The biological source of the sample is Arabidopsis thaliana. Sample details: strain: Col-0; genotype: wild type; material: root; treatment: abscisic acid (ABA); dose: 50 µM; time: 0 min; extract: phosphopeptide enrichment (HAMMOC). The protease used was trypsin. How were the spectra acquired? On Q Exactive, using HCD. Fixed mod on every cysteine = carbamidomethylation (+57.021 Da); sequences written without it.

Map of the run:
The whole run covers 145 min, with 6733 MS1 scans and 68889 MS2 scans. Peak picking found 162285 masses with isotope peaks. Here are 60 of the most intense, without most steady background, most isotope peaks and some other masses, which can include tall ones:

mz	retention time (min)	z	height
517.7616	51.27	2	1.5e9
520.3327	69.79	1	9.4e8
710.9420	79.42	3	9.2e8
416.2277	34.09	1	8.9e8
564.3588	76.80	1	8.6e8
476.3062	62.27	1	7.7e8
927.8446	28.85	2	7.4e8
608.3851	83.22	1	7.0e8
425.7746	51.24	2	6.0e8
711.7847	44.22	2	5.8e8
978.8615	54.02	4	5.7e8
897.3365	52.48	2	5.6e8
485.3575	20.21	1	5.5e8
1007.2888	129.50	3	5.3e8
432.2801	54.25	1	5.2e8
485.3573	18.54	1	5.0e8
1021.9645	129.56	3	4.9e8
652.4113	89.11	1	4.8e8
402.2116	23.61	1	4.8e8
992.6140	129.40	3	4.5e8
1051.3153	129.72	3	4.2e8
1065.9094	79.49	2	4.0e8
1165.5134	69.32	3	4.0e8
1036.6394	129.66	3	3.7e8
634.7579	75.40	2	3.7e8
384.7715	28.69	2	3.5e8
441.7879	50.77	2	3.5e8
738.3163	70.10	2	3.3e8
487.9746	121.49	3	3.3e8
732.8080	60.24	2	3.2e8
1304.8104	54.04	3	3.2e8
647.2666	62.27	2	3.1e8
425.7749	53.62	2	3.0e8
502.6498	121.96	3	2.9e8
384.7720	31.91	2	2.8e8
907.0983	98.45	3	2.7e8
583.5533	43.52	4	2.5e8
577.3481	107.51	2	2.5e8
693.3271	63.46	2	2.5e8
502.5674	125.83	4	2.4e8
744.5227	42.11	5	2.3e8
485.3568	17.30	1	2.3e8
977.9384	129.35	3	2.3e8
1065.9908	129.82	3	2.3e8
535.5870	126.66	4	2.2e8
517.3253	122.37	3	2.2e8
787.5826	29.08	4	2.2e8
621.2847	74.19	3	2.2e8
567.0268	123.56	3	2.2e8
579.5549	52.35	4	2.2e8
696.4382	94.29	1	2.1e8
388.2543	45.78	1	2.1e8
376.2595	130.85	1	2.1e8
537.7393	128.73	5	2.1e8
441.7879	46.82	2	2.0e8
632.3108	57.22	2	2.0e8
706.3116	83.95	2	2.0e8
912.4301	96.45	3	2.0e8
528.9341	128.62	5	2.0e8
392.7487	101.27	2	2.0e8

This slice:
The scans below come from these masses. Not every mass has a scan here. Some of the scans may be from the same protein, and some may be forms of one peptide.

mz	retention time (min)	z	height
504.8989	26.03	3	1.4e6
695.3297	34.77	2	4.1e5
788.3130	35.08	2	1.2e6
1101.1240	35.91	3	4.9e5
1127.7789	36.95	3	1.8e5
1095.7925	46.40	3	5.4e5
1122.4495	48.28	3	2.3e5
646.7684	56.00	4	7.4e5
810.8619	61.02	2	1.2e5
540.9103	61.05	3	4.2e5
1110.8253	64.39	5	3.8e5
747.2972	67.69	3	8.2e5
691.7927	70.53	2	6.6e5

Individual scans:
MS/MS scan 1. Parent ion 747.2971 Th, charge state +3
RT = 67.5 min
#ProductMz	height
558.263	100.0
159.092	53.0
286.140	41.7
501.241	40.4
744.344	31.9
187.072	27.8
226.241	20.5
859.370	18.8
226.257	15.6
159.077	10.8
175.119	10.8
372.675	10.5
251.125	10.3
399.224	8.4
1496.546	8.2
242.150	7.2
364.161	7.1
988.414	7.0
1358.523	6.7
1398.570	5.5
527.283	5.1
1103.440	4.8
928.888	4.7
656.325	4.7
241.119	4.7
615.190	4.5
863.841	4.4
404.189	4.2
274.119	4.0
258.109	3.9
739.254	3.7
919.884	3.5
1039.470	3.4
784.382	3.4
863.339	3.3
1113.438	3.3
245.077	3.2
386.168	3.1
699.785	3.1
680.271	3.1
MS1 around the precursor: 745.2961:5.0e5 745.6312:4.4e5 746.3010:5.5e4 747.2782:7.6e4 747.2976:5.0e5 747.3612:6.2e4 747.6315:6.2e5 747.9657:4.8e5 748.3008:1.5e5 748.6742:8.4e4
Putative IDs: {"DAVLQEQGS[+79.9663]EDEDWGPNDR": "99%"}
Protein: Pathogenesis-related homeodomain protein (PRH, P48785)
What each peak is: [(175.12, "y1"), (404.19, "y3"), (501.24, "y4"), (251.13, "y4++"), (558.26, "y5"), (744.34, "y6"), (372.68, "y6++"), (859.37, "y7"), (988.41, "y8"), (1103.44, "y9"), (187.07, "b2"), (286.14, "b3"), (399.22, "b4"), (527.28, "b5"), (656.33, "b6"), (784.38, "b7"), (1496.55, "b13"), (364.16, "y6-NH3++"), (1358.52, "y12-H3PO4"), (928.89, "y16-H3PO4++"), (1039.47, "b10-H3PO4"), (1398.57, "b13-H3PO4"), (159.08, "a2"), (242.15, "internal-LQ"), (245.08, "internal-ED"), (258.11, "internal-QE"), (386.17, "internal-QEQ"), (159.09, "imm(W)")]

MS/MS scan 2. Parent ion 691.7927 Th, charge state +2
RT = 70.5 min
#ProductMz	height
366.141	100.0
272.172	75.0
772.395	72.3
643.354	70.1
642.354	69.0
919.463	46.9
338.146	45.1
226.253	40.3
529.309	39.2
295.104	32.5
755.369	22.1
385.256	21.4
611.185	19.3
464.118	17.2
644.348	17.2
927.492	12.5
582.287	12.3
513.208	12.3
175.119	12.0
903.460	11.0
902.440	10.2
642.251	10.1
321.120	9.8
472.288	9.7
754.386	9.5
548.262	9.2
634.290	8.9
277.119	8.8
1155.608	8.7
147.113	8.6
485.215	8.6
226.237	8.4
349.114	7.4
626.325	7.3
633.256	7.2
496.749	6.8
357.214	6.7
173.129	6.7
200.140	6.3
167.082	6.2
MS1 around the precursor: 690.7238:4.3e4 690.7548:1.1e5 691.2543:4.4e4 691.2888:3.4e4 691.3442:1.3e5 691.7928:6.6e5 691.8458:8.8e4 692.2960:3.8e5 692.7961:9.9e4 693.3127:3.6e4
Putative IDs: {"[-17.0265]-QNS[+79.9663]AFENGSLPR": "99%"}
Protein: Golgin candidate 5 (GC5, Q0WVL7)
What each peak is: [(175.12, "y1"), (272.17, "y2"), (385.26, "y3"), (472.29, "y4"), (529.31, "y5"), (643.35, "y6"), (772.40, "y7"), (919.46, "y8"), (464.12, "b4"), (611.19, "b5"), (626.33, "y6-NH3"), (754.39, "y7-H2O"), (755.37, "y7-NH3"), (902.44, "y8-NH3"), (295.10, "b3-H3PO4"), (366.14, "b4-H3PO4"), (513.21, "b5-H3PO4"), (642.25, "b6-H3PO4"), (277.12, "internal-FE")]

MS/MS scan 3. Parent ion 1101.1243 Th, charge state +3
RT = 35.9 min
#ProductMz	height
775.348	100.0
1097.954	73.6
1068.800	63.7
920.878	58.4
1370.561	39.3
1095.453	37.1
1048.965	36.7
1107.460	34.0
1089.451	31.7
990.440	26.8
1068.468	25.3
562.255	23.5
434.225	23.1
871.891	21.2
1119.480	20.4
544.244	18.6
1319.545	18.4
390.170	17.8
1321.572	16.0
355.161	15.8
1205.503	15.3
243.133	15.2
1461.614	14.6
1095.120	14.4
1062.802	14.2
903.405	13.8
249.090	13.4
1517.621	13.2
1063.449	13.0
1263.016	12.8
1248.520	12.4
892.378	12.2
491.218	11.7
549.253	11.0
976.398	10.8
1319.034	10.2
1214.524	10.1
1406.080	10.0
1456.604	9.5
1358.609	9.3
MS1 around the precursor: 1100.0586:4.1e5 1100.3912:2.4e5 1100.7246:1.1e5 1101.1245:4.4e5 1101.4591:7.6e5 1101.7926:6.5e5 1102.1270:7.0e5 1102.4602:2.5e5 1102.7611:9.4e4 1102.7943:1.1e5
Putative IDs: {"LEM[+15.9949]TASQDSQPEQPKS[+79.9663]EAEESQPEDSEAK": "99%"}
Protein: Golgin candidate 5 (GC5, Q0WVL7)
What each peak is: [(434.23, "y4"), (549.25, "y5"), (775.35, "y7"), (903.41, "y8"), (990.44, "y9"), (1119.48, "y10"), (1248.52, "y11"), (920.88, "y16++"), (1097.95, "y19++"), (1205.50, "y21++"), (1263.02, "y22++"), (1370.56, "y24++"), (1406.08, "y25++"), (1456.60, "y26++"), (243.13, "b2"), (390.17, "b3"), (491.22, "b4"), (562.26, "b5"), (892.38, "b8"), (1107.46, "b10"), (1461.61, "b13"), (1517.62, "y14-H3PO4"), (871.89, "y16-H3PO4++"), (976.40, "y17-NH3++"), (1048.97, "y19-H3PO4++"), (1321.57, "y24-H3PO4++"), (544.24, "b5-H2O"), (1089.45, "b10-H2O"), (1068.47, "parent-H3PO4+++"), (1095.12, "parent-H2O+++"), (1095.45, "parent-NH3+++"), (249.09, "internal-M[+15.9949]T"), (355.16, "internal-QPE"), (1068.80, "parent-H3PO4+++ isotope")]

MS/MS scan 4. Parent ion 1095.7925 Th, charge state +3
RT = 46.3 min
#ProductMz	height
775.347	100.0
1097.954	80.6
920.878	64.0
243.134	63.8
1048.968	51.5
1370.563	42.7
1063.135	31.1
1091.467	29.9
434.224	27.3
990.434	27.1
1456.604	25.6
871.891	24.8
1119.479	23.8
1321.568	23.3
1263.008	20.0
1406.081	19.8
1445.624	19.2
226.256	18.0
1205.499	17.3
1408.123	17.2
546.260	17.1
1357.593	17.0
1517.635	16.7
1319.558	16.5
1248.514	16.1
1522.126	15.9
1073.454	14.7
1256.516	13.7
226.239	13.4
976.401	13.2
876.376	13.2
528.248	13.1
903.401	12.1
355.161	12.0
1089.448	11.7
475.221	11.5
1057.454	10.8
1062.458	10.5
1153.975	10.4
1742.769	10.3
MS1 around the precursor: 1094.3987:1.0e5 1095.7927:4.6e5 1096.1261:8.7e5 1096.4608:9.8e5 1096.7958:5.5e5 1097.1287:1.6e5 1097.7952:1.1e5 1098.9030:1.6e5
Relative to scan 3, this peptide measures about 16.00 Da lighter. Recurring here: that scan's y11, y16++, y19++, y21++, y22++, y24++, y25++ and y26++. Shifted by that mass: scan 3's b4 to 475.22, b5 to 546.26, b8 to 876.38, b10 to 1091.47, b13 to 1445.62.
Putative IDs: {"LEMTASQDSQPEQPKS[+79.9663]EAEESQPEDSEAK": "99%"}
Protein: Golgin candidate 5 (GC5, Q0WVL7)
What each peak is: [(434.22, "y4"), (775.35, "y7"), (903.40, "y8"), (990.43, "y9"), (1119.48, "y10"), (1248.51, "y11"), (1319.56, "y12"), (920.88, "y16++"), (1097.95, "y19++"), (1205.50, "y21++"), (1263.01, "y22++"), (1370.56, "y24++"), (1406.08, "y25++"), (1456.60, "y26++"), (1522.13, "y27++"), (243.13, "b2"), (475.22, "b4"), (546.26, "b5"), (876.38, "b8"), (1091.47, "b10"), (1445.62, "b13"), (1517.64, "y14-H3PO4"), (1742.77, "y16-H3PO4"), (871.89, "y16-H3PO4++"), (976.40, "y17-NH3++"), (1048.97, "y19-H3PO4++"), (1089.45, "y19-NH3++"), (1321.57, "y24-H3PO4++"), (528.25, "b5-H2O"), (1073.45, "b10-H2O"), (1063.14, "parent-H3PO4+++"), (355.16, "internal-QPE")]

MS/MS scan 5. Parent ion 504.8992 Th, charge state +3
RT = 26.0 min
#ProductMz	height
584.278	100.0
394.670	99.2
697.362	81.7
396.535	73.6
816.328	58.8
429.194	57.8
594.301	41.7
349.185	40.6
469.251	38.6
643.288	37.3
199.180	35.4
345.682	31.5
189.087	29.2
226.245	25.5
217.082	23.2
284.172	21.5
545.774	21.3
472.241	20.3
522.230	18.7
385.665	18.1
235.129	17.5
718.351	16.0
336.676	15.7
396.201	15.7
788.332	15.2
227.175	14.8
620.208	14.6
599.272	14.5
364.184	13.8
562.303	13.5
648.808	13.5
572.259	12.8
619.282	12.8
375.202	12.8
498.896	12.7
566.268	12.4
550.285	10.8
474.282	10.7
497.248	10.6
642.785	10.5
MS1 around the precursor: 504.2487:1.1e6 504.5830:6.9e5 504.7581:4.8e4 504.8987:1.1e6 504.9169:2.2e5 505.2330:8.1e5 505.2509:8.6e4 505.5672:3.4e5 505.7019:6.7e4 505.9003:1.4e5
Putative IDs: {"DTVHS[+79.9663]PVLDGQHK": "99%"}
Protein: Golgin candidate 5 (GC5, Q0WVL7)
What each peak is: [(284.17, "y2"), (469.25, "y4"), (235.13, "y4++"), (584.28, "y5"), (697.36, "y6"), (349.19, "y6++"), (599.27, "y10++"), (648.81, "y11++"), (217.08, "b2"), (620.21, "b5"), (816.33, "b7"), (566.27, "y5-H2O"), (550.29, "y10-H3PO4++"), (522.23, "b5-H3PO4"), (619.28, "b6-H3PO4"), (718.35, "b7-H3PO4"), (189.09, "a2"), (788.33, "a7"), (472.24, "parent-H3PO4+++"), (498.90, "parent-H2O+++")]

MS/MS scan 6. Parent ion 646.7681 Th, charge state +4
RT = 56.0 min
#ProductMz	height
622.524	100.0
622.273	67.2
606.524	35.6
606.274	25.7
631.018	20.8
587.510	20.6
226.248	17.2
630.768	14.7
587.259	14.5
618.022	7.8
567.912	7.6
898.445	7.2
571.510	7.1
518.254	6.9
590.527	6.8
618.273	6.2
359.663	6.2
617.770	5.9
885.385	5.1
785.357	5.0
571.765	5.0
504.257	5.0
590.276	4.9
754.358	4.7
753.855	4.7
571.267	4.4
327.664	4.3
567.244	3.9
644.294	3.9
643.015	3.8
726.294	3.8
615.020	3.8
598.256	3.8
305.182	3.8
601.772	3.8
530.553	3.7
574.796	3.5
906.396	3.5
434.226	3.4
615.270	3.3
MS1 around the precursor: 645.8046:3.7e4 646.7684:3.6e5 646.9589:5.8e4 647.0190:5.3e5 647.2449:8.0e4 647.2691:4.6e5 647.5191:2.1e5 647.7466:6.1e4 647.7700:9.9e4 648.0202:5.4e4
Putative IDs: {"GT[+79.9663]PFRDELHINEDM[+15.9949]DM[+15.9949]HESAK": "90%"}
Protein: Cell division cycle 5-like protein (CDC5, P92948)
What each peak is: [(305.18, "y3"), (434.23, "y4"), (359.66, "y6++"), (726.29, "y12++"), (567.91, "y14+++"), (587.26, "y19++++"), (567.24, "b9++"), (327.66, "y6-CH4SO++"), (785.36, "b7-H3PO4"), (898.45, "b8-H3PO4"), (518.25, "b9-H3PO4++"), (574.80, "b10-H3PO4++"), (615.27, "b10-NH3++"), (753.86, "b13-H3PO4++"), (622.27, "parent-H3PO4++++"), (630.77, "parent-CH4SO++++"), (587.51, "y19++++ isotope"), (622.52, "parent-H3PO4++++ isotope"), (631.02, "parent-CH4SO++++ isotope"), (754.36, "b13-H3PO4++ isotope")]

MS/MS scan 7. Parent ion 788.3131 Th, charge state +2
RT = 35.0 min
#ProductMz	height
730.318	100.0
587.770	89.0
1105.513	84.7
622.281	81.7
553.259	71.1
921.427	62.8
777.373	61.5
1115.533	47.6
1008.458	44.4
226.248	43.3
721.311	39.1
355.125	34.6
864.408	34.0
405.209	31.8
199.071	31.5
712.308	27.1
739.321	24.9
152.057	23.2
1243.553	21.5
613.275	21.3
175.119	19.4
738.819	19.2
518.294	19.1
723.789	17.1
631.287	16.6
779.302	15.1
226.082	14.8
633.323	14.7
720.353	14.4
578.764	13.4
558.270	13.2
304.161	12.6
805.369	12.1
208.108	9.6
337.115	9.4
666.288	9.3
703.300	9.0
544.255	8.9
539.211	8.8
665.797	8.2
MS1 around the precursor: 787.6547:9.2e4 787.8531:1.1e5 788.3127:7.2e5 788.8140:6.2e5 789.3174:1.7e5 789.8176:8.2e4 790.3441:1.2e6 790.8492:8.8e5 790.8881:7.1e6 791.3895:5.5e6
Putative IDs: {"[+42.0106]-SSSS[+79.9663]PSGSGSDLTER": "98%"}
Protein: Prefoldin subunit 3 (PFD3, P57741)
What each peak is: [(175.12, "y1"), (304.16, "y2"), (405.21, "y3"), (518.29, "y4"), (633.32, "y5"), (720.35, "y6"), (777.37, "y7"), (864.41, "y8"), (921.43, "y9"), (1008.46, "y10"), (1105.51, "y11"), (553.26, "y11++"), (723.79, "y14++"), (544.26, "y11-H2O++"), (587.77, "y12-H3PO4++"), (631.29, "y13-H3PO4++"), (199.07, "b2-H2O"), (739.32, "parent-H3PO4++"), (779.30, "parent-H2O++")]

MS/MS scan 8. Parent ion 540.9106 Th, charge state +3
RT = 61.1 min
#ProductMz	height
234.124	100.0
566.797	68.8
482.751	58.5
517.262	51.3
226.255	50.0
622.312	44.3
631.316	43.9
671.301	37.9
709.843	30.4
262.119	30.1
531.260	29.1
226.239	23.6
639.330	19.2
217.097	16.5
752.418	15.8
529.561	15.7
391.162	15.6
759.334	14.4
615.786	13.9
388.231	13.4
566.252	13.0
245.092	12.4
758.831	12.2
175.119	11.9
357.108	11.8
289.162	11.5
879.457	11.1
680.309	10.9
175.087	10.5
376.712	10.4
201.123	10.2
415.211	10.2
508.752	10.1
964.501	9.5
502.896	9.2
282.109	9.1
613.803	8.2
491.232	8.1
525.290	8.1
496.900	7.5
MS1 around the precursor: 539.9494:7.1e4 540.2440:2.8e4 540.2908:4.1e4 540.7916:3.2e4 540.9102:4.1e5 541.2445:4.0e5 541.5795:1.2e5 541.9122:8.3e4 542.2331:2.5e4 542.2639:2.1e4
Putative IDs: {"NFEVS[+79.9663]PDINHVNR": "99%"}
Protein: Golgin candidate 5 (GC5, Q0WVL7)
What each peak is: [(175.12, "y1"), (289.16, "y2"), (388.23, "y3"), (525.29, "y4"), (639.33, "y5"), (752.42, "y6"), (376.71, "y6++"), (964.50, "y8"), (482.75, "y8++"), (566.25, "y9++"), (615.79, "y10++"), (680.31, "y11++"), (502.90, "y12+++"), (262.12, "b2"), (391.16, "b3"), (622.31, "y5-NH3"), (517.26, "y9-H3PO4++"), (566.80, "y10-H3PO4++"), (631.32, "y11-H3PO4++"), (671.30, "y11-H2O++"), (245.09, "b2-NH3"), (234.12, "a2")]

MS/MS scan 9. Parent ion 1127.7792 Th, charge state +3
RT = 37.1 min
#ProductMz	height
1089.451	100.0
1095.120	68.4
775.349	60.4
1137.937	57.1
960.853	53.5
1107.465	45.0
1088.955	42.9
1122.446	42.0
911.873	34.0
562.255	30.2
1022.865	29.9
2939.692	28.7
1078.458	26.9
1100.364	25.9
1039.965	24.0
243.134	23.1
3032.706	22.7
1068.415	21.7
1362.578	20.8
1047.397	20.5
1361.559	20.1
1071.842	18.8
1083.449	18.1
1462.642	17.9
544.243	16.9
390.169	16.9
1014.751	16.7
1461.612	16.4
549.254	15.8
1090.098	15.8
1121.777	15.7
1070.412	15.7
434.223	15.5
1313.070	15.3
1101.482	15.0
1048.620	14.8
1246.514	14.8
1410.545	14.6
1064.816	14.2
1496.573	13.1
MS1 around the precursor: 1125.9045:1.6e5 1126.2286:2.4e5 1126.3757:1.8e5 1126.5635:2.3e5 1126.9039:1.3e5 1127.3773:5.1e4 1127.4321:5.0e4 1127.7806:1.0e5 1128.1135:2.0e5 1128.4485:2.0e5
Against scan 3, the neutral mass is about 79.96 Da heavier. Shared peaks include that scan's b2, b3, b5, b10, b13, y4, y5 and y7. Shifted by that mass, divided by the ion's charge: that scan's y9 to 1070.41, y16++ to 960.85, y19++ to 1137.94, y24++ to 1410.55, y26++ to 1496.57.
Putative IDs: {"LEM[+15.9949]TASQDSQPEQPKS[+79.9663]EAEES[+79.9663]QPEDSEAK": "90%"}
Protein: Golgin candidate 5 (GC5, Q0WVL7)
What each peak is: [(434.22, "y4"), (549.25, "y5"), (775.35, "y7"), (1070.41, "y9"), (960.85, "y16++"), (1137.94, "y19++"), (1410.55, "y24++"), (1496.57, "y26++"), (243.13, "b2"), (390.17, "b3"), (562.26, "b5"), (1107.47, "b10"), (1461.61, "b13"), (1101.48, "y10-H3PO4"), (911.87, "y16-H3PO4++"), (1088.96, "y19-H3PO4++"), (1361.56, "y24-H3PO4++"), (544.24, "b5-H2O"), (1089.45, "b10-H2O"), (1095.12, "parent-H3PO4+++"), (1121.78, "parent-H2O+++")]

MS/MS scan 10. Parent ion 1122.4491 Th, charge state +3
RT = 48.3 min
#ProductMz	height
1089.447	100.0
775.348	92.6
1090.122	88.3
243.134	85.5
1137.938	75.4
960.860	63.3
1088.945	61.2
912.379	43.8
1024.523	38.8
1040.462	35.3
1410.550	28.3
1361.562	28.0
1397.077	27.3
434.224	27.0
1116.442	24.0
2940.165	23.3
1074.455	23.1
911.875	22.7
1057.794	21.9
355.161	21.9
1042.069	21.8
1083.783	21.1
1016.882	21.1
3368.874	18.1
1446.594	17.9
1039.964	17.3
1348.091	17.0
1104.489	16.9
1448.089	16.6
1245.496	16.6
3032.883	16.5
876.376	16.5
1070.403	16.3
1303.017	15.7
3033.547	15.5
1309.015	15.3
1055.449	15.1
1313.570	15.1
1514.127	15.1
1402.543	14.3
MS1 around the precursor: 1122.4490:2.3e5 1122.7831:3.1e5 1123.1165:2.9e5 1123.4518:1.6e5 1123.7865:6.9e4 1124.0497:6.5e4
Against scan 4, the neutral mass is about 79.97 Da heavier. Shared peaks include scan 4's b2, b8, y4 and y7. Moved by the same mass, divided by the ion's charge: scan 4's y9 to 1070.40, y16++ to 960.86, y19++ to 1137.94, y24++ to 1410.55.
Putative IDs: {"LEMTASQDSQPEQPKS[+79.9663]EAEES[+79.9663]QPEDSEAK": "90%"}
Protein: Golgin candidate 5 (GC5, Q0WVL7)
What each peak is: [(434.22, "y4"), (775.35, "y7"), (1070.40, "y9"), (960.86, "y16++"), (1137.94, "y19++"), (1410.55, "y24++"), (243.13, "b2"), (876.38, "b8"), (911.88, "y16-H3PO4++"), (1088.95, "y19-H3PO4++"), (1361.56, "y24-H3PO4++"), (1397.08, "y25-H3PO4++"), (1116.44, "parent-H2O+++"), (355.16, "internal-QPE"), (912.38, "y16-H3PO4++ isotope"), (1089.45, "y19-H3PO4++ isotope")]

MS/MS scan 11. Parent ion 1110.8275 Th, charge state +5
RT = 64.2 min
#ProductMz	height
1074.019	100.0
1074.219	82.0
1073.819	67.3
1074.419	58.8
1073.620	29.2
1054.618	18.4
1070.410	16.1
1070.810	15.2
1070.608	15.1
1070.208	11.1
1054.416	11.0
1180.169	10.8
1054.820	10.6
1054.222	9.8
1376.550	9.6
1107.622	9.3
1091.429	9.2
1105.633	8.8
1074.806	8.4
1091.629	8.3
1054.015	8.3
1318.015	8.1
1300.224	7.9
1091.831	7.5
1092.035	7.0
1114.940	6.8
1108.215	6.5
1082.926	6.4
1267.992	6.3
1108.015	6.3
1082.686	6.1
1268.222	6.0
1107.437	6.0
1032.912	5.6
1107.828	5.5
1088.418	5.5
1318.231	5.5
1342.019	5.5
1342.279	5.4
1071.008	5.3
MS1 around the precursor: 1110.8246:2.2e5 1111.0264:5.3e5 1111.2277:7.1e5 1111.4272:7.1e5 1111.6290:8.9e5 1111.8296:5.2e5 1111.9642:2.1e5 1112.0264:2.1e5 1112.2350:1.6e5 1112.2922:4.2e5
Putative IDs: unassigned

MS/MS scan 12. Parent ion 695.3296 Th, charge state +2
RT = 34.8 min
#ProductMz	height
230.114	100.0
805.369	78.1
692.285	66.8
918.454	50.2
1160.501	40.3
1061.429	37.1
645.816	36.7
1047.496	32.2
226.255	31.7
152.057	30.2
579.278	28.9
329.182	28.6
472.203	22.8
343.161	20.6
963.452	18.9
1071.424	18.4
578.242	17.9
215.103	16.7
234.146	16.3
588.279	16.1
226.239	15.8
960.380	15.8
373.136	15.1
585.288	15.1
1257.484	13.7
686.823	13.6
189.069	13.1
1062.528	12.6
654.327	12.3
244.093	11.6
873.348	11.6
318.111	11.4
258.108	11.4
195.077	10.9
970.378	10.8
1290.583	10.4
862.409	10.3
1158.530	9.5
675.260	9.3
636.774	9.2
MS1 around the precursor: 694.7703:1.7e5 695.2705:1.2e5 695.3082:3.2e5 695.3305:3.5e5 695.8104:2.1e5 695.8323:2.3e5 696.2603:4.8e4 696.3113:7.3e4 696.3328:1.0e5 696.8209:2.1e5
Putative IDs: {"VDQELLNNDDSK": "99%"}
Protein: Probable peroxidase 61 (PER61, Q9FLV5)
What each peak is: [(234.15, "y2"), (578.24, "y5"), (692.29, "y6"), (805.37, "y7"), (918.45, "y8"), (1047.50, "y9"), (588.28, "y10++"), (1290.58, "y11"), (215.10, "b2"), (343.16, "b3"), (472.20, "b4"), (585.29, "b5"), (675.26, "y6-NH3"), (1158.53, "y10-NH3"), (579.28, "y10-H2O++"), (230.11, "internal-QE-CO"), (244.09, "internal-DQ"), (258.11, "internal-QE"), (373.14, "internal-DQE")]

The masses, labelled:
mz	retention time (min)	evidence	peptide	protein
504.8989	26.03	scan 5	DTVHS[+79.9663]PVLDGQHK	GC5
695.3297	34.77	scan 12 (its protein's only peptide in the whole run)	VDQELLNNDDSK	PER61 (rests on one peptide)
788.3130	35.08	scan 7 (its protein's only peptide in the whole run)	[+42.0106]-SSSS[+79.9663]PSGSGSDLTER	PFD3 (rests on one peptide)
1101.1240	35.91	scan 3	LEM[+15.9949]TASQDSQPEQPKS[+79.9663]EAEESQPEDSEAK	GC5
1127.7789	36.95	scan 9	LEM[+15.9949]TASQDSQPEQPKS[+79.9663]EAEES[+79.9663]QPEDSEAK	GC5
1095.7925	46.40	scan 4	LEMTASQDSQPEQPKS[+79.9663]EAEESQPEDSEAK	GC5
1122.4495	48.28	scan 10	LEMTASQDSQPEQPKS[+79.9663]EAEES[+79.9663]QPEDSEAK	GC5
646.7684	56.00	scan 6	GT[+79.9663]PFRDELHINEDM[+15.9949]DM[+15.9949]HESAK	CDC5
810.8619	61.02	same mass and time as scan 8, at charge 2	NFEVS[+79.9663]PDINHVNR	GC5
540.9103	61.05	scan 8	NFEVS[+79.9663]PDINHVNR	GC5
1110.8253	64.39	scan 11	unassigned	-
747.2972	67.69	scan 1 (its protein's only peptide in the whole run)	DAVLQEQGS[+79.9663]EDEDWGPNDR	PRH (rests on one peptide)
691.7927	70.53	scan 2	[-17.0265]-QNS[+79.9663]AFENGSLPR	GC5

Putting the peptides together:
- Scans 2, 3, 4, 5, 8, 9 and 10: 4 peptides of Golgin candidate 5 (GC5, Q0WVL7). These scans cover residues 181-209, 217-229, 255-267 and 791-802 of its 956 residues.